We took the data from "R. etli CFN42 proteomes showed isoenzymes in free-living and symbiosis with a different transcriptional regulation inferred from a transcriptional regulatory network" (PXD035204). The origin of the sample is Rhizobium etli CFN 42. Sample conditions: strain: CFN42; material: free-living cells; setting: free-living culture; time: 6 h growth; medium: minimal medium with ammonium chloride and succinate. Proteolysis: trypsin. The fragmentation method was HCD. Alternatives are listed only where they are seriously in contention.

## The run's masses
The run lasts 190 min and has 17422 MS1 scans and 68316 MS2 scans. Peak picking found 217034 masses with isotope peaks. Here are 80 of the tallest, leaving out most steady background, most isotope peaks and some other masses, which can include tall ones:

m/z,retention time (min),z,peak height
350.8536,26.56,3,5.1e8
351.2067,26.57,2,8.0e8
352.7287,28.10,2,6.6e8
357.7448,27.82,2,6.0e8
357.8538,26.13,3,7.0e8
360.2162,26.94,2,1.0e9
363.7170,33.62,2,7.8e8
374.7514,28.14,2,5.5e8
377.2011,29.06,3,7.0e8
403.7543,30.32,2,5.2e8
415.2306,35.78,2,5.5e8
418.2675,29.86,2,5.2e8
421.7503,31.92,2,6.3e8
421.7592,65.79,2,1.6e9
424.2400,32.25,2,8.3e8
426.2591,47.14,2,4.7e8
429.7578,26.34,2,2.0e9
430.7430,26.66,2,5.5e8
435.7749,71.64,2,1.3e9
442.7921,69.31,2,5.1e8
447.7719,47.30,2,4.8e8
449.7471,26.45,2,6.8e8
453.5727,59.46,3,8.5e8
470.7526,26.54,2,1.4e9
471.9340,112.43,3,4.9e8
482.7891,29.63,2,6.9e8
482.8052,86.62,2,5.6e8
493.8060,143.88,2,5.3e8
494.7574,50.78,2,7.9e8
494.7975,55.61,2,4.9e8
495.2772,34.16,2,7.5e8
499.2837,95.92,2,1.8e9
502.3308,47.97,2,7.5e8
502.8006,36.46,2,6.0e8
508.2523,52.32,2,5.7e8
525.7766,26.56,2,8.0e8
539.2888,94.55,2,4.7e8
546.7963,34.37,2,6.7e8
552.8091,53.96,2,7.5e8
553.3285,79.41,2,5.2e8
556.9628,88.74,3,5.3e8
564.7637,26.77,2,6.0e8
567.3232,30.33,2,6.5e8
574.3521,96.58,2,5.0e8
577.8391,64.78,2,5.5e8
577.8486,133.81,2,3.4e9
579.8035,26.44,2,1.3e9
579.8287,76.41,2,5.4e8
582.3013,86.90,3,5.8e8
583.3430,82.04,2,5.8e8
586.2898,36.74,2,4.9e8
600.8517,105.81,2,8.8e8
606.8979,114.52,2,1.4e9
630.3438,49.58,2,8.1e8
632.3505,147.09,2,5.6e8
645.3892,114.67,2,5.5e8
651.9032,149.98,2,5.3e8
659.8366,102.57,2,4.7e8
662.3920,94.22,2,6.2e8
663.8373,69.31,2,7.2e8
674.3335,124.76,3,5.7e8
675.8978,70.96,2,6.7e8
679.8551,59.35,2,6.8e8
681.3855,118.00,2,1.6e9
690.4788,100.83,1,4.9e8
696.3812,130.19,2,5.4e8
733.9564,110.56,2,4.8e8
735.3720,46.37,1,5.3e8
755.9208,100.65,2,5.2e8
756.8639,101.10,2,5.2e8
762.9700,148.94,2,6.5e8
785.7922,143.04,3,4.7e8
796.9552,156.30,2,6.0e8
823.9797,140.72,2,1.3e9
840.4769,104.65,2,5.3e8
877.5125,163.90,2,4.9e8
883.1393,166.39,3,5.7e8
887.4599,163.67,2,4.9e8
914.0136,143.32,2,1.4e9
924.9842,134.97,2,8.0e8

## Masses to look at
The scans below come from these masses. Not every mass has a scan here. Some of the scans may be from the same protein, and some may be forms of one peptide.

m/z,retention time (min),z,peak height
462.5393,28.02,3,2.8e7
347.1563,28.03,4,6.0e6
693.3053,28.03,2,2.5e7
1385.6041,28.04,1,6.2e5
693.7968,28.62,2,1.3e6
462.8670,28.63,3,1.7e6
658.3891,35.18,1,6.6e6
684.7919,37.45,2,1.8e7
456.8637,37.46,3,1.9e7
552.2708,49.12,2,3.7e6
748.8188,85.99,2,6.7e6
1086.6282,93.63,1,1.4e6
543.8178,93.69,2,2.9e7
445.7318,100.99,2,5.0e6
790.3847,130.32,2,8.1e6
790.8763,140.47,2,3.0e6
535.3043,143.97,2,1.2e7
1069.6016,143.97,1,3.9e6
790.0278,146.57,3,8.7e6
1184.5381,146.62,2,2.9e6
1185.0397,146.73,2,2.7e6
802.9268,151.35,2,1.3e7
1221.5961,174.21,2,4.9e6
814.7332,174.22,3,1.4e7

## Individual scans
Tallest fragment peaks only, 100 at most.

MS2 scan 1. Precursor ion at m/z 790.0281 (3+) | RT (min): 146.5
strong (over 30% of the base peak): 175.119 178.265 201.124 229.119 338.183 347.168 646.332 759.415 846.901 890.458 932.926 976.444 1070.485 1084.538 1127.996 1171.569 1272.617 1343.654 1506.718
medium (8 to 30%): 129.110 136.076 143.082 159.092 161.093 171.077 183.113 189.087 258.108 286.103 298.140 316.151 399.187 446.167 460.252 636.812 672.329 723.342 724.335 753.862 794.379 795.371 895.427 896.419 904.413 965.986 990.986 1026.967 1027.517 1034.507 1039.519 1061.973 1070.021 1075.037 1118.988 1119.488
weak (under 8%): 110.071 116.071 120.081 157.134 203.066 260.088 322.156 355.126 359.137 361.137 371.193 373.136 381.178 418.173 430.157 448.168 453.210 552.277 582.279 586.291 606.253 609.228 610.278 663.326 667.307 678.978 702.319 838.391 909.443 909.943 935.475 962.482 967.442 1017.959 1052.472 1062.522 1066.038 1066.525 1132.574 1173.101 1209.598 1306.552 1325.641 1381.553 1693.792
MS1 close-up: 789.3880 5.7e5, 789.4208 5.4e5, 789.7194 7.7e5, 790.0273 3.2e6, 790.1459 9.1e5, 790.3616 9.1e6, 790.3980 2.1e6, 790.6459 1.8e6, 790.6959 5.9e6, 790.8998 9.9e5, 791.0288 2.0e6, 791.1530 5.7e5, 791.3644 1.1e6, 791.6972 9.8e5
Likeliest peptide: IDSTSGDWYATSGHMIWIGDR (confidence 99%)
Protein: Phospho-2-dehydro-3-deoxyheptonate aldolase (aroF, Q2K7N1)
Fragment ions:
| m/z | ion |
|---|---|
| 229.119 | b2 |
| 1343.654 | y12 |
| 646.332 | y5 |
| 201.124 | a2 |
| 1272.617 | y11 |
| 976.444 | y17(2+) |
| 1171.569 | y10 |
| 1070.485 | y19(2+) |
| 347.168 | y3 |
| 1084.538 | y9 |
| 890.458 | y7 |
| 846.901 | y14(2+) |
| 932.926 | y16(2+) |
| 1506.718 | y13 |
| 759.415 | y6 |
| 1127.996 | y20(2+) |
| 175.119 | y1 |
| 753.862 | y13(2+) |
| 1027.517 | y8 |
| 672.329 | y12(2+) |
| 460.252 | y4 |
| 1026.967 | y18(2+) |
| 159.092 | immonium W |
| 1119.488 | y20-NH3(2+) |
| 316.151 | b3 |
| 904.413 | y15(2+) |
| 636.812 | y11(2+) |
| 298.140 | b3-H2O |
| 189.087 | ST internal |
| 171.077 | ST-H2O internal |
| 1118.988 | y20-H2O(2+) |
| 136.076 | immonium Y |
| 1061.973 | y19-NH3(2+) |
| 446.167 | SGDW internal |
| 161.093 | ST-CO internal |
| 399.187 | b4-H2O |
| 260.088 | SGD internal |
| 663.326 | y12-H2O(2+) |
| 838.391 | y14-NH3(2+) |
| 967.442 | y17-H2O(2+) |
| 361.137 | TSGD internal |
| 1066.525 | y9-H2O |
| 1325.641 | y12-H2O |
| 359.137 | GDW internal |
| 110.071 | immonium H |
| 586.291 | y10(2+) |
| 203.066 | DS internal |
| 1017.959 | y18-H2O(2+) |

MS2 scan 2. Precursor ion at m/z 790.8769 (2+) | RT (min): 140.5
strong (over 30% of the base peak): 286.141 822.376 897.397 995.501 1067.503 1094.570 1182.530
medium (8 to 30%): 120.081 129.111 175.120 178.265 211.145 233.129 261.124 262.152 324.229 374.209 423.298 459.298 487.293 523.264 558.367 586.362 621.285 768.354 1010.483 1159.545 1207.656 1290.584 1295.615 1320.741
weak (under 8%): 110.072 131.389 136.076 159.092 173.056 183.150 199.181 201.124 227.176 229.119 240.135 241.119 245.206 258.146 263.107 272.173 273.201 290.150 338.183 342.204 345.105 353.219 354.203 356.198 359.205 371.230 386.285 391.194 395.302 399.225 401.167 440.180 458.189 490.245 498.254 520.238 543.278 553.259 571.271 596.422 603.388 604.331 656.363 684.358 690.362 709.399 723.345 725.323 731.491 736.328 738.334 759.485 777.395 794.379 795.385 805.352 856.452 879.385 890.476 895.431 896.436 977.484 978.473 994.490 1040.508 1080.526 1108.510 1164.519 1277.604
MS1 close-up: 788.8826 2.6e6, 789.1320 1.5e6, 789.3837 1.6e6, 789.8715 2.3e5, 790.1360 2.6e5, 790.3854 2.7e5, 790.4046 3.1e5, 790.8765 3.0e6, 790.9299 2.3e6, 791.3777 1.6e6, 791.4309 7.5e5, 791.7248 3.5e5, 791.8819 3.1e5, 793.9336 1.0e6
Likeliest peptide: GDIIN(deam)GIEFTEESR (confidence 99%)
Protein: Phospho-2-dehydro-3-deoxyheptonate aldolase (aroF, Q2K7N1)
Fragment ions:
| m/z | ion |
|---|---|
| 1182.530 | y10 |
| 1067.503 | y9 |
| 897.397 | y7 |
| 286.141 | b3 |
| 768.354 | y6 |
| 1295.615 | y11 |
| 1010.483 | y8 |
| 120.081 | immonium F |
| 175.120 | y1 |
| 621.285 | y5 |
| 262.152 | y2 |
| 1164.519 | y10-H2O |
| 258.146 | a3 |
| 399.225 | b4 |
| 391.194 | y3 |
| 879.385 | y7-H2O |
| 571.271 | b6 |
| 199.181 | II-CO internal |
| 371.230 | a4 |
| 520.238 | y4 |
| 227.176 | II internal |
| 553.259 | b6-H2O |
| 1277.604 | y11-H2O |
| 201.124 | DI-CO internal |
| 795.385 | b8-H2O |
| 342.204 | DII internal |
| 543.278 | a6 |
| 229.119 | DI internal |
| 173.056 | b2 |
| 656.363 | a7 |
| 684.358 | b7 |

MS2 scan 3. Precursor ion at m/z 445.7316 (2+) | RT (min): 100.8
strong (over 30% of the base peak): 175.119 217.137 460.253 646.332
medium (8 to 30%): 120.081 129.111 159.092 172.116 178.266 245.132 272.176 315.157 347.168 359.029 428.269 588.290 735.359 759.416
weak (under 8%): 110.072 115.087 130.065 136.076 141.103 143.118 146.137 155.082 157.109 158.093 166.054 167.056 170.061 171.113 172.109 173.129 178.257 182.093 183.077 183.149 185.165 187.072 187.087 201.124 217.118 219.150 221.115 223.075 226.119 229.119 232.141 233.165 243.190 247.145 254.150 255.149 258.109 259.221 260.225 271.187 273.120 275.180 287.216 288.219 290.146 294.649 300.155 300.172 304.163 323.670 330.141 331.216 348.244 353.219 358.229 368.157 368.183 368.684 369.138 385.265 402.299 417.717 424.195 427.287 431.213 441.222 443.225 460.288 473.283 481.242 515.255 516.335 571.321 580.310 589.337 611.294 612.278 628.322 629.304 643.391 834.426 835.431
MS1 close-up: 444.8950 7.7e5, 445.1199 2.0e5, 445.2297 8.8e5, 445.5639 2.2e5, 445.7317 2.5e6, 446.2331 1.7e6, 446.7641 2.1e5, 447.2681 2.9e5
Against scan 1, this peptide measures about 1477.61 Da lighter. Shared peaks include that scan's y1, y3, y4, y5 and y6.
Likeliest peptide: MIWIGDR (confidence 99%)
Protein: Phospho-2-dehydro-3-deoxyheptonate aldolase (aroF, Q2K7N1)
Fragment ions:
| m/z | ion |
|---|---|
| 646.332 | y5 |
| 217.137 | a2 |
| 175.119 | y1 |
| 460.253 | y4 |
| 159.092 | immonium W |
| 347.168 | y3 |
| 759.416 | y6 |
| 272.176 | IW-CO internal |
| 315.157 | y5-NH3(2+) |
| 245.132 | b2 |
| 143.118 | IG-CO internal |
| 300.172 | IW internal |
| 330.141 | y3-NH3 |
| 629.304 | y5-NH3 |
| 158.093 | y1-NH3 |
| 443.225 | y4-NH3 |
| 431.213 | b3 |
| 323.670 | y5(2+) |
| 171.113 | IG internal |
| 273.120 | y2-NH3 |
| 290.146 | y2 |
| 628.322 | y5-H2O |
| 157.109 | y1-H2O |

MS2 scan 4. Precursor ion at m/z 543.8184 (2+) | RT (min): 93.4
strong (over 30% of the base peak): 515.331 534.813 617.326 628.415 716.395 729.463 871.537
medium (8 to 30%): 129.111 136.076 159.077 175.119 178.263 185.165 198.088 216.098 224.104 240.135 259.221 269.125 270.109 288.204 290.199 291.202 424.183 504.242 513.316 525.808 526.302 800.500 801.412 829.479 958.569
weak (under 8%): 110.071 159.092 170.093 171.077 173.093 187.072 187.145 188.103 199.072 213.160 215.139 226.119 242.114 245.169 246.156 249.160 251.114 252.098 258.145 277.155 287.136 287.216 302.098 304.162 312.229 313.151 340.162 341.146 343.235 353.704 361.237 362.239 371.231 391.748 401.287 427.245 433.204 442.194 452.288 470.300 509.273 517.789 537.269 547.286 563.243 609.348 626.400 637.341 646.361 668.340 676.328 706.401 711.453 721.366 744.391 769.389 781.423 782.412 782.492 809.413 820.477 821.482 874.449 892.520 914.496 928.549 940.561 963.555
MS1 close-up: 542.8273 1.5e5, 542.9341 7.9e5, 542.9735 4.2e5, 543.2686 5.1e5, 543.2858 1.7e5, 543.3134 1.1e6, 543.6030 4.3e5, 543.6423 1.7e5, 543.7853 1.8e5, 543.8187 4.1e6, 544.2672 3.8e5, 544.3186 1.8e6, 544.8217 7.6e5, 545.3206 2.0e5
Likeliest peptide: QSAATLNLLR (confidence 99%)
Protein: Phospho-2-dehydro-3-deoxyheptonate aldolase (aroF, Q2K7N1)
Fragment ions:
| m/z | ion |
|---|---|
| 534.813 | precursor-H2O(2+) |
| 729.463 | y6 |
| 871.537 | y8 |
| 628.415 | y5 |
| 515.331 | y4 |
| 800.500 | y7 |
| 958.569 | y9 |
| 175.119 | y1 |
| 198.088 | b2-H2O |
| 216.098 | b2 |
| 270.109 | b3-NH3 |
| 288.204 | y2 |
| 269.125 | b3-H2O |
| 442.194 | b5-NH3 |
| 341.146 | b4-NH3 |
| 188.103 | a2 |
| 401.287 | y3 |
| 340.162 | b4-H2O |
| 287.136 | b3 |
| 199.072 | b2-NH3 |
| 391.748 | y7-H2O(2+) |
| 173.093 | AT internal |
| 215.139 | TL internal |
| 782.412 | b8-NH3 |
| 711.453 | y6-H2O |
| 187.145 | TL-CO internal |
| 782.492 | y7-H2O |
| 940.561 | y9-H2O |
| 781.423 | b8-H2O |
| 668.340 | b7-H2O |
Another precursor seems to contribute: ASVIVLAEER (2+, m/z 543.81): b2 159.077, b3 258.145, y2 304.162, b4 371.231, y3 433.204, b5 470.300, y4 504.242, y5 617.326, y6 716.395, y7 829.479, y8 928.549

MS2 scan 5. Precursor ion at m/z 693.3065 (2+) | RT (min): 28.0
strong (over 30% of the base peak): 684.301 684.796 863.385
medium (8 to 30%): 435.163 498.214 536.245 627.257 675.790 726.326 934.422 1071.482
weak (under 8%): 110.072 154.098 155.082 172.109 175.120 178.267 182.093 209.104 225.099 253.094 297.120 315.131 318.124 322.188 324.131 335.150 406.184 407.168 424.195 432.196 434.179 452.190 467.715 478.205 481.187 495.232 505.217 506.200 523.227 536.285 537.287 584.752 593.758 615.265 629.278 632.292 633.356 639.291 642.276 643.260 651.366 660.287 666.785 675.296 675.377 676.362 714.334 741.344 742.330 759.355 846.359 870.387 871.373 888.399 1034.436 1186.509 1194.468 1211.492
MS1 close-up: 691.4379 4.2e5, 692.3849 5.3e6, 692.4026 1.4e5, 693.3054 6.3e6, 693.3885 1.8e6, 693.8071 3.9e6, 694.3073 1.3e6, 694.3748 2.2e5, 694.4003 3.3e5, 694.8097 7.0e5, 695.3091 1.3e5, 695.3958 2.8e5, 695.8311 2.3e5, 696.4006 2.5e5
Likeliest peptide: QADHAHVEYC(cam)R (confidence 99%)
Protein: Phospho-2-dehydro-3-deoxyheptonate aldolase (aroF, Q2K7N1)
Fragment ions:
| m/z | ion |
|---|---|
| 684.796 | precursor-NH3(2+) |
| 684.301 | precursor-H2O(2+) |
| 863.385 | y6 |
| 934.422 | y7 |
| 726.326 | y5 |
| 536.245 | y8(2+) |
| 627.257 | y4 |
| 435.163 | b4-NH3 |
| 498.214 | y3 |
| 1071.482 | y8 |
| 506.200 | b5-NH3 |
| 1186.509 | y9 |
| 593.758 | y9(2+) |
| 643.260 | b6-NH3 |
| 297.120 | b3-H2O |
| 175.120 | y1 |
| 523.227 | b5 |
| 434.179 | b4-H2O |
| 505.217 | b5-H2O |
| 871.373 | b8-NH3 |
| 209.104 | HA internal |
| 110.072 | immonium H |
| 629.278 | y10(2+) |
| 742.330 | b7-NH3 |
| 452.190 | b4 |
| 495.232 | a5 |
| 335.150 | y2 |
| 642.276 | b6-H2O |
| 660.287 | b6 |
| 182.093 | b2-H2O |
| 318.124 | y2-NH3 |
| 759.355 | b7 |
| 324.131 | ADH internal |
| 432.196 | y6(2+) |
| 253.094 | DH internal |
| 846.359 | y6-NH3 |
| 467.715 | y7(2+) |
| 1034.436 | b9-NH3 |
| 870.387 | b8-H2O |
| 172.109 | a2 |
| 741.344 | b7-H2O |
| 315.131 | b3 |
| 888.399 | b8 |
| 1194.468 | b10-NH3 |
| 424.195 | a4 |
| 481.187 | y3-NH3 |
| 225.099 | DH-CO internal |
| 584.752 | y9-H2O(2+) |
| 1211.492 | b10 |
| 632.292 | a6 |

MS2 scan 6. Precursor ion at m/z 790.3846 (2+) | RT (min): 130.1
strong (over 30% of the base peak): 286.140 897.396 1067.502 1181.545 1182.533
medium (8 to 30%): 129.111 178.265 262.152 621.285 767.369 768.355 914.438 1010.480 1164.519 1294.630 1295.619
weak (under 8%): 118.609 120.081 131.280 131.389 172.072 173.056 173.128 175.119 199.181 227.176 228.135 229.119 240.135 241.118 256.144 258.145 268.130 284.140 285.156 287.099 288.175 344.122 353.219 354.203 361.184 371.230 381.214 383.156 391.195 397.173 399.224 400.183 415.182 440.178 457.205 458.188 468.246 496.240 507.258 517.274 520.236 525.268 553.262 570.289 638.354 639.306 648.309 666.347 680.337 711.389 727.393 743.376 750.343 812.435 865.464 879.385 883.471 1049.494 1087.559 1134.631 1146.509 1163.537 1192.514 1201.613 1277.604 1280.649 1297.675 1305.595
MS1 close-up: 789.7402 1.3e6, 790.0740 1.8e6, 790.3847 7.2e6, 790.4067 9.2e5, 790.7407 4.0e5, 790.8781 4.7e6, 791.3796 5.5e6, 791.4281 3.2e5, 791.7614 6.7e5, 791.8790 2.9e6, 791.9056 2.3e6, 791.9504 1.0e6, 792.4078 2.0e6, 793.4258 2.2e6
Relative to scan 2, the neutral mass is about 0.98 Da lighter. Shared peaks include scan 2's y2, y3, y4, y5, y6, y7, y8 and y9. Shifted by that mass: scan 2's b6 to 570.289, y10 to 1181.545, y11 to 1294.630.
Likeliest peptide: GDIINGIEFTEESR (confidence 99%)
Protein: Phospho-2-dehydro-3-deoxyheptonate aldolase (aroF, Q2K7N1)
Fragment ions:
| m/z | ion |
|---|---|
| 1181.545 | y10 |
| 897.396 | y7 |
| 1067.502 | y9 |
| 286.140 | b3 |
| 768.355 | y6 |
| 1010.480 | y8 |
| 1164.519 | y10-NH3 |
| 621.285 | y5 |
| 262.152 | y2 |
| 1294.630 | y11 |
| 258.145 | a3 |
| 1277.604 | y11-NH3 |
| 175.119 | y1 |
| 391.195 | y3 |
| 399.224 | b4 |
| 553.262 | b6-NH3 |
| 879.385 | y7-H2O |
| 371.230 | a4 |
| 520.236 | y4 |
| 285.156 | ING internal |
| 199.181 | II-CO internal |
| 228.135 | IN internal |
| 172.072 | NG internal |
| 496.240 | b5-NH3 |
| 570.289 | b6 |
| 1163.537 | y10-H2O |
| 268.130 | b3-H2O |
| 173.056 | b2 |
| 227.176 | II internal |
| 1049.494 | y9-H2O |
| 381.214 | b4-H2O |
| 666.347 | b7-NH3 |
| 639.306 | y11-NH3(2+) |
| 229.119 | DI internal |
| 120.081 | immonium F |
| 750.343 | y6-H2O |

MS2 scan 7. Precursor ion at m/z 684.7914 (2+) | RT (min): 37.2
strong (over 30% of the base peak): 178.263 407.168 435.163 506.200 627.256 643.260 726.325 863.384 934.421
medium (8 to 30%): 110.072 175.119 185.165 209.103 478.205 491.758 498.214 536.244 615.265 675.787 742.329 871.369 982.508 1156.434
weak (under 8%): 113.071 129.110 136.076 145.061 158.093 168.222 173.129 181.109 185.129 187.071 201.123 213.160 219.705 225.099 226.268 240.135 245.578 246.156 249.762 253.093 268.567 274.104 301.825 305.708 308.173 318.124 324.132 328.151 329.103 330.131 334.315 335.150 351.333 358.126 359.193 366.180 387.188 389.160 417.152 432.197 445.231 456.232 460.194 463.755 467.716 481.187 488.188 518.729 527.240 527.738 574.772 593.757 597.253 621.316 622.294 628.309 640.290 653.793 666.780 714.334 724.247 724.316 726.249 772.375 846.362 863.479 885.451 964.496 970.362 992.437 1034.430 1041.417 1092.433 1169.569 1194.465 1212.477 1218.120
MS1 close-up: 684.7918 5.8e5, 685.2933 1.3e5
Against scan 5, the neutral mass is about 17.03 Da lighter. Recurring here: scan 5's y4, y5, y6, y6(2+), y7, y7(2+), y8(2+) and y9(2+). Shifted by that mass: that scan's b4 to 435.163, b5 to 506.200, b6 to 643.260, b7 to 742.329, b8 to 871.369.
Likeliest peptide: (pyro)-QADHAHVEYC(cam)R (confidence 99%)
Protein: Phospho-2-dehydro-3-deoxyheptonate aldolase (aroF, Q2K7N1)
Fragment ions:
| m/z | ion |
|---|---|
| 863.384 | y6 |
| 435.163 | b4 |
| 934.421 | y7 |
| 726.325 | y5 |
| 506.200 | b5 |
| 407.168 | a4 |
| 627.256 | y4 |
| 643.260 | b6 |
| 536.244 | y8(2+) |
| 675.787 | precursor-H2O(2+) |
| 498.214 | y3 |
| 110.072 | immonium H |
| 478.205 | a5 |
| 175.119 | y1 |
| 871.369 | b8 |
| 615.265 | a6 |
| 742.329 | b7 |
| 209.103 | HA internal |
| 714.334 | a7 |
| 318.124 | y2-NH3 |
| 335.150 | y2 |
| 1034.430 | b9 |
| 846.362 | y6-NH3 |
| 253.093 | DH internal |
| 225.099 | DH-CO internal |
| 1194.465 | b10 |
| 481.187 | y3-NH3 |
| 593.757 | y9(2+) |
| 432.197 | y6(2+) |
| 488.188 | b5-H2O |
| 187.071 | AD internal |
| 417.152 | b4-H2O |
| 158.093 | y1-NH3 |
| 308.173 | AHV internal |
| 527.738 | y8-H2O(2+) isotope |
| 467.716 | y7(2+) |
| 366.180 | HVE internal |
| 445.231 | HAHV internal |
| 527.240 | y8-H2O(2+) |
| 181.109 | HA-CO internal |
| 724.316 | b7-H2O |
| 136.076 | immonium Y |
| 324.132 | ADH internal |

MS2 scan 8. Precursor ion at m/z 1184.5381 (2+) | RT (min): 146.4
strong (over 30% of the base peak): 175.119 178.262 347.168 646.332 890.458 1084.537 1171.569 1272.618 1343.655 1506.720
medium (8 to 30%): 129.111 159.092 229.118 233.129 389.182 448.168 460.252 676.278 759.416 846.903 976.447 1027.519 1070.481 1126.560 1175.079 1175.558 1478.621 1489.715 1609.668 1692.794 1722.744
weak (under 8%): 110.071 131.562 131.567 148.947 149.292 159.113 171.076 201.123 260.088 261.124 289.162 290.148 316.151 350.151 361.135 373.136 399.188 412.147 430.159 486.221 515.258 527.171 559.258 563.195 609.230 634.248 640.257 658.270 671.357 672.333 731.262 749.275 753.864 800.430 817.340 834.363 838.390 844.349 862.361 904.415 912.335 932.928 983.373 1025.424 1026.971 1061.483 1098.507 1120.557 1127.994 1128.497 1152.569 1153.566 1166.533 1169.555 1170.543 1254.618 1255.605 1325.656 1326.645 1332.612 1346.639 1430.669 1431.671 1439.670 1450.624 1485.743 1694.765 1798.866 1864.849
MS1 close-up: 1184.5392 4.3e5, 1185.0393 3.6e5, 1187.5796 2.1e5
The same neutral mass as scan 1, at another charge and at about the same time. Recurring here: that scan's y13(2+), y14(2+), y15(2+), y16(2+), y17(2+), y18(2+), y19(2+) and y20(2+).
Likeliest peptide: IDSTSGDWYATSGHMIWIGDR (confidence 99%)
Protein: Phospho-2-dehydro-3-deoxyheptonate aldolase (aroF, Q2K7N1)
Fragment ions:
| m/z | ion |
|---|---|
| 1343.655 | y12 |
| 1272.618 | y11 |
| 646.332 | y5 |
| 1171.569 | y10 |
| 1506.720 | y13 |
| 347.168 | y3 |
| 1084.537 | y9 |
| 175.119 | y1 |
| 890.458 | y7 |
| 759.416 | y6 |
| 460.252 | y4 |
| 1027.519 | y8 |
| 1692.794 | y14 |
| 1070.481 | y19(2+) |
| 229.118 | b2 |
| 846.903 | y14(2+) |
| 1609.668 | b15 |
| 976.447 | y17(2+) |
| 159.092 | immonium W |
| 676.278 | b7 |
| 1478.621 | b14 |
| 1722.744 | b16 |
| 862.361 | b8 |
| 1025.424 | b9 |
| 658.270 | b7-H2O |
| 932.928 | y16(2+) |
| 316.151 | b3 |
| 753.864 | y13(2+) |
| 844.349 | b8-H2O |
| 1864.849 | y16 |
| 201.123 | a2 |
| 1026.971 | y18(2+) |
| 834.363 | a8 |
| 486.221 | b5-H2O |
| 399.188 | b4-H2O |
| 1128.497 | y20(2+) isotope |
| 110.071 | immonium H |
| 1325.656 | y12-H2O |
| 1153.566 | y10-H2O |
| 904.415 | y15(2+) |
| 1061.483 | y19-H2O(2+) |
| 1127.994 | y20(2+) |
| 1450.624 | a14 |
| 350.151 | WY internal |
| 290.148 | y2 |
| 838.390 | y14-NH3(2+) |
| 1254.618 | y11-H2O |
| 672.333 | y12(2+) |
| 361.135 | TSGD internal |
| 260.088 | SGD internal |

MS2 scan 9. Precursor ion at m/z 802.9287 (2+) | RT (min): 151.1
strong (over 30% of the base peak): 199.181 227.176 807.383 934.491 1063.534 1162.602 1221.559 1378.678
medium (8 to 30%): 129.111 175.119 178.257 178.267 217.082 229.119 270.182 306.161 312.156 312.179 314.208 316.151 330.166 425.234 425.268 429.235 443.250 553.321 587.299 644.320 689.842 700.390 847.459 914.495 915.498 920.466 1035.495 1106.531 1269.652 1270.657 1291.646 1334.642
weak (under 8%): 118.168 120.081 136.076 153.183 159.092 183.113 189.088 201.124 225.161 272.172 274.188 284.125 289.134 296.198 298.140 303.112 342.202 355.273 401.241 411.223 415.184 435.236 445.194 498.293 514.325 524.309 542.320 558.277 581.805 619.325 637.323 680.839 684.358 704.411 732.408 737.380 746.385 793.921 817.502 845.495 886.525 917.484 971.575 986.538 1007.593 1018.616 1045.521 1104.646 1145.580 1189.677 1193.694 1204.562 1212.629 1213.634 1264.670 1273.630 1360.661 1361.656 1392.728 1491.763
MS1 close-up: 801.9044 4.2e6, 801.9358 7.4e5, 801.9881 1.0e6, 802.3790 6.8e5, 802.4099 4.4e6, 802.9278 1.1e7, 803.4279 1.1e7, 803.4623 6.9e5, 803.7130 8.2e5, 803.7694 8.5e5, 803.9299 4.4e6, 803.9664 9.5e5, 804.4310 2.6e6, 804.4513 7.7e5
Likeliest peptide: ILSEVESFFQIHR (confidence 99%)
Protein: Phospho-2-dehydro-3-deoxyheptonate aldolase (aroF, Q2K7N1)
Fragment ions:
| m/z | ion |
|---|---|
| 1063.534 | y8 |
| 1378.678 | y11 |
| 934.491 | y7 |
| 1162.602 | y9 |
| 199.181 | a2 |
| 227.176 | b2 |
| 700.390 | y5 |
| 847.459 | y6 |
| 175.119 | y1 |
| 312.179 | y2 |
| 1291.646 | y10 |
| 689.842 | y11(2+) |
| 217.082 | SE internal |
| 316.151 | SEV internal |
| 553.321 | y4 |
| 429.235 | LSEV internal |
| 330.166 | LSE internal |
| 443.250 | b4 |
| 314.208 | b3 |
| 312.156 | LSE-H2O internal |
| 229.119 | EV internal |
| 1045.521 | y8-H2O |
| 201.124 | LS internal |
| 296.198 | b3-H2O |
| 581.805 | y9(2+) |
| 746.385 | y12(2+) |
| 1361.656 | y11-NH3 |
| 1491.763 | y12 |
| 1360.661 | y11-H2O |
| 189.088 | SE-CO internal |
| 120.081 | immonium F |
| 514.325 | a5 |
| 298.140 | SEV-H2O internal |
| 524.309 | b5-H2O |
| 445.194 | SEVE internal |
| 637.323 | y10-H2O(2+) |
| 680.839 | y11-H2O(2+) |
| 793.921 | precursor-H2O(2+) |
| 1273.630 | y10-H2O |
| 542.320 | b5 |
| 737.380 | y12-H2O(2+) |
| 183.113 | LS-H2O internal |
| 1145.580 | y9-NH3 |
Another precursor seems to contribute: VGILDADIYGPSMPR (2+, m/z 802.41): b3 270.182, y2 272.172, b5 498.293, y5 587.299, y6 644.320, b7 684.358, y7 807.383, y8 920.466, y9 1035.495, y10 1106.531, y11 1221.559, y12 1334.642

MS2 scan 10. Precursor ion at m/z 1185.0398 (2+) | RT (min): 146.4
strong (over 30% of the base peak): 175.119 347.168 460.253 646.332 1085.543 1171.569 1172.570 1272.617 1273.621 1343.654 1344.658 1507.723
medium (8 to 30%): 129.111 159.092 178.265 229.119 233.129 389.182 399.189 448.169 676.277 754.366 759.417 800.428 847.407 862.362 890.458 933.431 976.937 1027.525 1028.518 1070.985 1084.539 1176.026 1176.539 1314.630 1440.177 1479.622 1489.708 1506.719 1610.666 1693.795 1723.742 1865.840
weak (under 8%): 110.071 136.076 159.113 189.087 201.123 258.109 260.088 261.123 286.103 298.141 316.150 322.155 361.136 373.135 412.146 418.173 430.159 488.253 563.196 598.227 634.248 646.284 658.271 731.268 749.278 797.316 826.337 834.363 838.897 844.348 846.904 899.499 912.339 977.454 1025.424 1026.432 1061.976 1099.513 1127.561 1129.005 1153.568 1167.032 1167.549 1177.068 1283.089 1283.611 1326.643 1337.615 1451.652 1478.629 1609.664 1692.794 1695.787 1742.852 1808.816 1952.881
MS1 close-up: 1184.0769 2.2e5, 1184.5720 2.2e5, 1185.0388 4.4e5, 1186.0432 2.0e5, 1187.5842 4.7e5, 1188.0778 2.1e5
Likeliest peptide: IDSTSGDWYATSGHMIWIGDR selected as M+1 (confidence 99%)
Protein: Phospho-2-dehydro-3-deoxyheptonate aldolase (aroF, Q2K7N1)
Fragment ions:
| m/z | ion |
|---|---|
| 1344.658 | y12 isotope |
| 1273.621 | y11 isotope |
| 646.332 | y5 |
| 1343.654 | y12 |
| 1507.723 | y13 isotope |
| 347.168 | y3 |
| 1272.617 | y11 |
| 1172.570 | y10 isotope |
| 1171.569 | y10 |
| 175.119 | y1 |
| 1085.543 | y9 isotope |
| 460.253 | y4 |
| 759.417 | y6 |
| 1084.539 | y9 |
| 890.458 | y7 |
| 1506.719 | y13 |
| 1693.795 | y14 isotope |
| 847.407 | y14(2+) isotope |
| 676.277 | b7 |
| 229.119 | b2 |
| 1027.525 | y8 |
| 1479.622 | b14 isotope |
| 159.092 | immonium W |
| 399.189 | b4-H2O |
| 1610.666 | b15 isotope |
| 1176.026 | precursor-NH3(2+) |
| 862.362 | b8 |
| 1692.794 | y14 |
| 316.150 | b3 |
| 846.904 | y14(2+) |
| 844.348 | b8-H2O |
| 361.136 | TSGD internal |
| 1026.432 | b9 isotope |
| 658.271 | b7-H2O |
| 834.363 | a8 |
| 1025.424 | b9 |
| 298.141 | b3-H2O |
| 1609.664 | b15 |
| 110.071 | immonium H |
| 1153.568 | y10-H2O |
| 1061.976 | y19-NH3(2+) |
| 201.123 | a2 |
| 189.087 | ST internal |
| 1478.629 | b14 |
| 260.088 | SGD internal |
| 136.076 | immonium Y |

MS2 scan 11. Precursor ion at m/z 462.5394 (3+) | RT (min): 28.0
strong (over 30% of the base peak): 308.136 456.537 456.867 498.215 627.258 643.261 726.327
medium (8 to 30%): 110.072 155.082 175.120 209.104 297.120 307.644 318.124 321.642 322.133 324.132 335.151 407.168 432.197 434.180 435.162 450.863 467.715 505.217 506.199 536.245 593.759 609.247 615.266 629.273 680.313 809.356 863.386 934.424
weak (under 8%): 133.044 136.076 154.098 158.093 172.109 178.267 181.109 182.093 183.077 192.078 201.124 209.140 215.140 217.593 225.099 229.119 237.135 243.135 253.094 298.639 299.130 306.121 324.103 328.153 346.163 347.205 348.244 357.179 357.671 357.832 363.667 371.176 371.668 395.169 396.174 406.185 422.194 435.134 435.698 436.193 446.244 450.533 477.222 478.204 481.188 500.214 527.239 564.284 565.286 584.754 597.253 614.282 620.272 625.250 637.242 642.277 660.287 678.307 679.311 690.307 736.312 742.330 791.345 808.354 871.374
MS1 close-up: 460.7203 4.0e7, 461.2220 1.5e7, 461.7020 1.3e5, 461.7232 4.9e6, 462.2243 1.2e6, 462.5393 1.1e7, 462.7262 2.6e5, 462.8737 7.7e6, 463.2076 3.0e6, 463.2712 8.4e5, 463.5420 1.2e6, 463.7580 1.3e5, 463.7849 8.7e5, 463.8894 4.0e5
The same neutral mass as scan 5, in a different charge state and at about the same time. The peaks in common include scan 5's y5, y6, y6(2+), y7, y7(2+), y8(2+), y9(2+) and y10(2+).
Likeliest peptide: QADHAHVEYC(cam)R (confidence 99%)
Protein: Phospho-2-dehydro-3-deoxyheptonate aldolase (aroF, Q2K7N1)
Fragment ions:
| m/z | ion |
|---|---|
| 627.258 | y4 |
| 726.327 | y5 |
| 456.867 | precursor-NH3(3+) |
| 498.215 | y3 |
| 643.261 | b6-NH3 |
| 456.537 | precursor-H2O(3+) |
| 110.072 | immonium H |
| 863.386 | y6 |
| 322.133 | b6-NH3(2+) |
| 321.642 | b6-H2O(2+) |
| 506.199 | b5-NH3 |
| 175.120 | y1 |
| 432.197 | y6(2+) |
| 505.217 | b5-H2O |
| 609.247 | y4-H2O |
| 536.245 | y8(2+) |
| 435.162 | b4-NH3 |
| 209.104 | HA internal |
| 934.424 | y7 |
| 434.180 | b4-H2O |
| 629.273 | y10(2+) |
| 593.759 | y9(2+) |
| 467.715 | y7(2+) |
| 297.120 | b3-H2O |
| 335.151 | y2 |
| 324.132 | ADH internal |
| 318.124 | y2-NH3 |
| 253.094 | DH internal |
| 357.832 | y8(3+) |
| 436.193 | b8-NH3(2+) |
| 642.277 | b6-H2O |
| 181.109 | HA-CO internal |
| 201.124 | VE-CO internal |
| 229.119 | VE internal |
| 183.077 | b2-NH3 |
| 371.668 | b7-NH3(2+) |
| 172.109 | a2 |
| 481.188 | y3-NH3 |
| 435.698 | b8-H2O(2+) |
| 136.076 | immonium Y |
| 371.176 | b7-H2O(2+) |
| 209.140 | HV-CO internal |
| 158.093 | y1-NH3 |
| 871.374 | b8-NH3 |
| 396.174 | y9(3+) |
| 182.093 | b2-H2O |
| 742.330 | b7-NH3 |
| 363.667 | y5(2+) |
| 225.099 | DH-CO internal |
| 237.135 | HV internal |
| 346.163 | HAH internal |
| 133.044 | immonium C(cam) |
| 584.754 | y9-H2O(2+) |
| 395.169 | ADHA internal |
| 620.272 | y10-H2O(2+) |
| 660.287 | b6 |
| 527.239 | y8-H2O(2+) |
| 217.593 | b4-H2O(2+) |
| 324.103 | YC(cam) internal |

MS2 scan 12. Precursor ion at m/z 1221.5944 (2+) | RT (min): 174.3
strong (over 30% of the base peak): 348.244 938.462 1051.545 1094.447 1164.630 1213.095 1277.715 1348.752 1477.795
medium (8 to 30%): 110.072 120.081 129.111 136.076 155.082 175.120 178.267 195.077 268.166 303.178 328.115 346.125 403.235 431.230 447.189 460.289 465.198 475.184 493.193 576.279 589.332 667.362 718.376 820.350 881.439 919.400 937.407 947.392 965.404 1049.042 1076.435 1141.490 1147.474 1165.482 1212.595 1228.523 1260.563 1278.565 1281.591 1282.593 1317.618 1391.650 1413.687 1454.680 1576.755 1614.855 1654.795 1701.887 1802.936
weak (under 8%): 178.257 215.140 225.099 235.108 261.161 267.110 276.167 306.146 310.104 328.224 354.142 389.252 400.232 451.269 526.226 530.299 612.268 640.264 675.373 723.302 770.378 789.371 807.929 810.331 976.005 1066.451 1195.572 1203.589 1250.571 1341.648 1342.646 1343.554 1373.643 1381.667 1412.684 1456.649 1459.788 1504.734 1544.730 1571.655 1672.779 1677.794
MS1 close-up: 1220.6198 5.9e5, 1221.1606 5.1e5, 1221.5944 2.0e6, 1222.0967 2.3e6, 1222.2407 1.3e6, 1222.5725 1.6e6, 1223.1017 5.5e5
Likeliest peptide: ETDFFTSHEALLLGYEEALTR (confidence 99%)
Protein: Phospho-2-dehydro-3-deoxyheptonate aldolase (aroF, Q2K7N1)
Fragment ions:
| m/z | ion |
|---|---|
| 938.462 | y8 |
| 1348.752 | y12 |
| 1051.545 | y9 |
| 1164.630 | y10 |
| 1477.795 | y13 |
| 1277.715 | y11 |
| 1213.095 | precursor-NH3(2+) |
| 1094.447 | b9 |
| 1165.482 | b10 |
| 1614.855 | y14 |
| 175.120 | y1 |
| 1278.565 | b11 |
| 1212.595 | precursor-H2O(2+) |
| 1701.887 | y15 |
| 460.289 | y4 |
| 120.081 | immonium F |
| 346.125 | b3 |
| 881.439 | y7 |
| 1802.936 | y16 |
| 1391.650 | b12 |
| 589.332 | y5 |
| 965.404 | b8 |
| 328.115 | b3-H2O |
| 136.076 | immonium Y |
| 718.376 | y6 |
| 110.072 | immonium H |
| 1076.435 | b9-H2O |
| 947.392 | b8-H2O |
| 937.407 | a8 |
| 1147.474 | b10-H2O |
| 475.184 | b4-H2O |
| 493.193 | b4 |
| 1260.563 | b11-H2O |
| 1049.042 | y18(2+) |
| 465.198 | a4 |
| 1066.451 | a9 |
| 215.140 | LT internal |
| 1504.734 | b13 |
| 276.167 | y2 |
| 807.929 | y14(2+) |
| 723.302 | b6-H2O |
| 225.099 | SH internal |
| 1459.788 | y13-H2O |
| 267.110 | HE internal |
| 354.142 | SHE internal |
| 389.252 | y3 |
| 612.268 | a5 |
| 1373.643 | b12-H2O |
| 810.331 | b7-H2O |
| 640.264 | b5 |
| 1250.571 | a11 |

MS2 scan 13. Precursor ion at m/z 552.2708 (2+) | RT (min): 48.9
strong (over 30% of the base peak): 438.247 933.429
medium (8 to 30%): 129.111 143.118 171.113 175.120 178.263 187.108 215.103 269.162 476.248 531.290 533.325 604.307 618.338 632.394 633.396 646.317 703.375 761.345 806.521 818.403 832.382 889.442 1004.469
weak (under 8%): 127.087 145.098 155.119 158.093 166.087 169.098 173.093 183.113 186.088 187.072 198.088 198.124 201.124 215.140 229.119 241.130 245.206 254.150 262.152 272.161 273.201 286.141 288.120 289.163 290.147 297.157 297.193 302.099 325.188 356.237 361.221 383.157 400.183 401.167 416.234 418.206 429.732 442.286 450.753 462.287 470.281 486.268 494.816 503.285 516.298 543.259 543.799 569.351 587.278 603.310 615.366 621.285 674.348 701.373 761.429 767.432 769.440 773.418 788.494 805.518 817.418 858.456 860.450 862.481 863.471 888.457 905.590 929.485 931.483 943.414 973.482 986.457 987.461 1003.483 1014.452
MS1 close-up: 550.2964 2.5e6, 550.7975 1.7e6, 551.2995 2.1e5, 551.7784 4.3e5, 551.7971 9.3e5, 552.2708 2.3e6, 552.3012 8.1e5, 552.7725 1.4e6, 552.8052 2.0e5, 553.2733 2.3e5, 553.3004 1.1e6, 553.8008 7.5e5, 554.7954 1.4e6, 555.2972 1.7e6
Likeliest peptide: AVTADDLQDR (confidence 98%)
Protein: Phospho-2-dehydro-3-deoxyheptonate aldolase (aroF, Q2K7N1)
Fragment ions:
| m/z | ion |
|---|---|
| 933.429 | y8 |
| 761.345 | y6 |
| 143.118 | a2 |
| 832.382 | y7 |
| 175.120 | y1 |
| 171.113 | b2 |
| 646.317 | y5 |
| 531.290 | y4 |
| 302.099 | ADD internal |
| 418.206 | y3 |
| 254.150 | b3-H2O |
| 272.161 | b3 |
| 325.188 | b4-H2O |
| 158.093 | y1-NH3 |
| 288.120 | TAD internal |
| 290.147 | y2 |

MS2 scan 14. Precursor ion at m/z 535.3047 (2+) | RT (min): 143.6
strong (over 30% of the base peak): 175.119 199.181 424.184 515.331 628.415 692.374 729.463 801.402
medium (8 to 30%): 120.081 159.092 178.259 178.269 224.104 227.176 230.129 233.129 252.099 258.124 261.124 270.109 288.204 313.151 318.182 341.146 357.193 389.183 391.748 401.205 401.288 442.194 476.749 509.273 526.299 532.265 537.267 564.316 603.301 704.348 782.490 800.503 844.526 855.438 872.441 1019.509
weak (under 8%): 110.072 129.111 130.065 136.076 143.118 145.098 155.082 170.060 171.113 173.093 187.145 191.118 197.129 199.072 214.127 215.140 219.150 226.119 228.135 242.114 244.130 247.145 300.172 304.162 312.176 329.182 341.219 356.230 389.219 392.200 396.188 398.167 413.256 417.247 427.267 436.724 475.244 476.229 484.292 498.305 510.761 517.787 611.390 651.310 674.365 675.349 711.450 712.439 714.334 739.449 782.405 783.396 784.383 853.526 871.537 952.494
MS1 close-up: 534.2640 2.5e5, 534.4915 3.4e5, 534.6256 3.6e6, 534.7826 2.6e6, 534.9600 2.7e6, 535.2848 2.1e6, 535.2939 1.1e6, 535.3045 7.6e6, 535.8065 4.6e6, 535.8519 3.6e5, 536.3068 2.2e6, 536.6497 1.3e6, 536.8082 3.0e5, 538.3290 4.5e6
Compared with scan 4, this peptide measures about 17.03 Da lighter. The peaks in common include that scan's y1, y2, y3, y4, y5, y6, y7 and y8. Shifted by that mass: that scan's b2 to 199.072, b3 to 270.109.
Likeliest peptide: (pyro)-QSAATLNLLR (confidence 99%)
Protein: Phospho-2-dehydro-3-deoxyheptonate aldolase (aroF, Q2K7N1)
Fragment ions:
| m/z | ion |
|---|---|
| 729.463 | y6 |
| 628.415 | y5 |
| 515.331 | y4 |
| 424.184 | b5-H2O |
| 175.119 | y1 |
| 442.194 | b5 |
| 288.204 | y2 |
| 341.146 | b4 |
| 401.288 | y3 |
| 313.151 | a4 |
| 270.109 | b3 |
| 526.299 | precursor-H2O(2+) |
| 800.503 | y7 |
| 252.099 | b3-H2O |
| 537.267 | b6-H2O |
| 391.748 | y7-H2O(2+) |
| 782.490 | y7-H2O |
| 782.405 | b8 |
| 187.145 | TL-CO internal |
| 173.093 | AT internal |
| 427.267 | y8-H2O(2+) |
| 226.119 | AAT-H2O internal |
| 242.114 | a3 |
| 712.439 | y6-NH3 |
| 651.310 | b7-H2O |
| 498.305 | y4-NH3 |
| 711.450 | y6-H2O |
| 215.140 | TL internal |
| 244.130 | AAT internal |
| 155.082 | AT-H2O internal |
| 611.390 | y5-NH3 |
| 341.219 | LNL internal |
| 145.098 | AT-CO internal |
| 228.135 | LN internal |
| 871.537 | y8 |
| 199.072 | b2 |
| 329.182 | TLN internal |
| 197.129 | TL-H2O internal |
| 853.526 | y8-H2O |
| 356.230 | y6-H2O(2+) |
Another precursor seems to contribute: LIWAVFAPTAGYHR (3+, m/z 534.63): b2 227.176, b3 413.256, y3 475.244, b4 484.292, y4 532.265, y5 603.301, y6 704.348, y7 801.402, y8 872.441, y9 1019.509

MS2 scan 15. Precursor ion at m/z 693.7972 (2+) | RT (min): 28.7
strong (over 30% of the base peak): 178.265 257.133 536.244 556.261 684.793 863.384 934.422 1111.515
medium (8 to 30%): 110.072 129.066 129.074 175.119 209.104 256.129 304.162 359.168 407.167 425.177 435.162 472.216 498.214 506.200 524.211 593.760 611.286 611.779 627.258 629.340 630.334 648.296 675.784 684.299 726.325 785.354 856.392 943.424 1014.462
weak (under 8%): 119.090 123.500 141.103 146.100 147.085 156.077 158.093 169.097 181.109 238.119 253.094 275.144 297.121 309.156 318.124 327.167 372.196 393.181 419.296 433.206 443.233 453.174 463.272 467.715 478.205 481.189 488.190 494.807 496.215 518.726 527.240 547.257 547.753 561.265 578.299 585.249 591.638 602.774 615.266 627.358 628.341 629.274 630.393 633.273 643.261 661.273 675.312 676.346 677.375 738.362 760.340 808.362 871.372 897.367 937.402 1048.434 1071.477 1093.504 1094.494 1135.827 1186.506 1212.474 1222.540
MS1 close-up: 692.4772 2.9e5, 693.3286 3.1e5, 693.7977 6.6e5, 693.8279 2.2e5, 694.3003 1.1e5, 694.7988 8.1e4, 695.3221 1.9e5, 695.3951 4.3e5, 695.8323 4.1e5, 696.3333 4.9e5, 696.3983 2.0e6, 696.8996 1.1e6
Relative to scan 5, the neutral mass is about 0.98 Da heavier. The peaks in common include that scan's y6, y7, y7(2+), y8, y8(2+), y9, y9(2+) and y10(2+). Shifted by that mass: that scan's b4 to 453.174, b5 to 524.211, b6 to 661.273, b7 to 760.340, b10 to 1212.474.
Likeliest peptide: Q(deam)ADHAHVEYC(cam)R (confidence 99%)
Protein: Phospho-2-dehydro-3-deoxyheptonate aldolase (aroF, Q2K7N1)
Fragment ions:
| m/z | ion |
|---|---|
| 684.793 | precursor-H2O(2+) |
| 863.384 | y6 |
| 934.422 | y7 |
| 536.244 | y8(2+) |
| 726.325 | y5 |
| 175.119 | y1 |
| 627.258 | y4 |
| 498.214 | y3 |
| 435.162 | b4-H2O |
| 524.211 | b5 |
| 110.072 | immonium H |
| 593.760 | y9(2+) |
| 425.177 | a4 |
| 506.200 | b5-H2O |
| 1071.477 | y8 |
| 661.273 | b6 |
| 643.261 | b6-H2O |
| 453.174 | b4 |
| 496.215 | a5 |
| 629.274 | y10(2+) |
| 318.124 | y2-NH3 |
| 1186.506 | y9 |
| 527.240 | y8-H2O(2+) |
| 760.340 | b7 |
| 467.715 | y7(2+) |
| 633.273 | a6 |
| 1212.474 | b10 |
| 871.372 | b8-H2O |
| 158.093 | y1-NH3 |
| 481.189 | y3-NH3 |
| 585.249 | y9-NH3(2+) |

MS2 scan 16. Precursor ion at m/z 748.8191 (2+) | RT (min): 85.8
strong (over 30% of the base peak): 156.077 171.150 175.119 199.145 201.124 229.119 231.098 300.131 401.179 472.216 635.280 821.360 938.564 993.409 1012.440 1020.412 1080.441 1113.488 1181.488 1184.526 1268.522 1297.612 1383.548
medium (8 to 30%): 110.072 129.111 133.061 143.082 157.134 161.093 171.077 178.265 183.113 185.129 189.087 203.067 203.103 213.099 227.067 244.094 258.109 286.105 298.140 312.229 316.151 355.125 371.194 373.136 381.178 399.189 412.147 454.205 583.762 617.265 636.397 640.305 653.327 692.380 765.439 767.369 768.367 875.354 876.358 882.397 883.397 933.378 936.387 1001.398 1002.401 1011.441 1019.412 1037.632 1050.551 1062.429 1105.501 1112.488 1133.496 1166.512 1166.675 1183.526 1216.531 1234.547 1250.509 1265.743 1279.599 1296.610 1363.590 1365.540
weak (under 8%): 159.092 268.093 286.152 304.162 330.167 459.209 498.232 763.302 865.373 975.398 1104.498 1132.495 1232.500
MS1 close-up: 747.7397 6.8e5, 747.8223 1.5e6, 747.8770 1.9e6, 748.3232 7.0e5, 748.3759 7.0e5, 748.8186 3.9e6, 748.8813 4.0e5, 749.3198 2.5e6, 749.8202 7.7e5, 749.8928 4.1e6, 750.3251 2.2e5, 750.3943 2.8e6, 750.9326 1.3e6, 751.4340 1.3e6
Compared with scan 8, this peptide measures about 871.44 Da lighter. The peaks in common include that scan's b2 and b3. Moved by the same mass: that scan's y8 to 156.077 (y1 here), y9 to 213.099 (y2 here), y10 to 300.131 (y3 here), y11 to 401.179 (y4 here), y12 to 472.216 (y5 here).
Likeliest peptide: IDSTSGDWYATSGH (confidence 99%)
Protein: Phospho-2-dehydro-3-deoxyheptonate aldolase (aroF, Q2K7N1)
Fragment ions:
| m/z | ion |
|---|---|
| 229.119 | b2 |
| 1080.441 | y10 |
| 472.216 | y5 |
| 993.409 | y9 |
| 401.179 | y4 |
| 635.280 | y6 |
| 821.360 | y7 |
| 300.131 | y3 |
| 1268.522 | y12 |
| 201.124 | a2 |
| 156.077 | y1 |
| 1383.548 | y13 |
| 1181.488 | y11 |
| 213.099 | y2 |
| 316.151 | b3 |
| 936.387 | y8 |
| 298.140 | b3-H2O |
| 171.077 | ST-H2O internal |
| 454.205 | y5-H2O |
| 189.087 | ST internal |
| 399.189 | b4-H2O |
| 110.072 | immonium H |
| 161.093 | ST-CO internal |
| 1062.429 | y10-H2O |
| 203.067 | DS internal |
| 1365.540 | y13-H2O |
| 1250.509 | y12-H2O |
| 617.265 | y6-H2O |
| 159.092 | immonium W |
| 975.398 | y9-H2O |

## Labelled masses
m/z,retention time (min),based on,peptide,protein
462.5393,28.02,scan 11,QADHAHVEYC(cam)R,aroF
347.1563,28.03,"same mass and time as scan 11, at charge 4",QADHAHVEYC(cam)R,aroF
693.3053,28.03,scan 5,QADHAHVEYC(cam)R,aroF
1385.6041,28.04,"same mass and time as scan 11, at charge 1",QADHAHVEYC(cam)R,aroF
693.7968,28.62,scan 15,Q(deam)ADHAHVEYC(cam)R,aroF
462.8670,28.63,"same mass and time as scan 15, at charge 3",Q(deam)ADHAHVEYC(cam)R,aroF
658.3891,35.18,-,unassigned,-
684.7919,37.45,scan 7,(pyro)-QADHAHVEYC(cam)R,aroF
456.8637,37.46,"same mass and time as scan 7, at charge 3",(pyro)-QADHAHVEYC(cam)R,aroF
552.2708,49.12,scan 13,AVTADDLQDR,aroF
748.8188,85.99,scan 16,IDSTSGDWYATSGH,aroF
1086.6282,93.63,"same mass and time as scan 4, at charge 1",QSAATLNLLR,aroF
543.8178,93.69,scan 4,QSAATLNLLR,aroF
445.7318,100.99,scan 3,MIWIGDR,aroF
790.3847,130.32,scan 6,GDIINGIEFTEESR,aroF
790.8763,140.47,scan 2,GDIIN(deam)GIEFTEESR,aroF
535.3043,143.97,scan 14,(pyro)-QSAATLNLLR,aroF
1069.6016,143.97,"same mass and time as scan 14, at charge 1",(pyro)-QSAATLNLLR,aroF
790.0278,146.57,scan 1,IDSTSGDWYATSGHMIWIGDR,aroF
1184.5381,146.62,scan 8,IDSTSGDWYATSGHMIWIGDR,aroF
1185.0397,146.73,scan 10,IDSTSGDWYATSGHMIWIGDR selected as M+1,aroF
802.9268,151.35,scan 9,ILSEVESFFQIHR,aroF
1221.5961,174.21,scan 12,ETDFFTSHEALLLGYEEALTR,aroF
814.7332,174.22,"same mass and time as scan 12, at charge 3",ETDFFTSHEALLLGYEEALTR,aroF

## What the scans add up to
- Scans 1, 2, 3, 4, 5, 6, 7, 8, 9, 10, 11, 12, 13, 14, 15 and 16: 9 peptides of Phospho-2-dehydro-3-deoxyheptonate aldolase (aroF, Q2K7N1). These scans cover residues 134-147, 160-169, 228-269, 272-282, 371-383 and 410-419 of its 457 residues.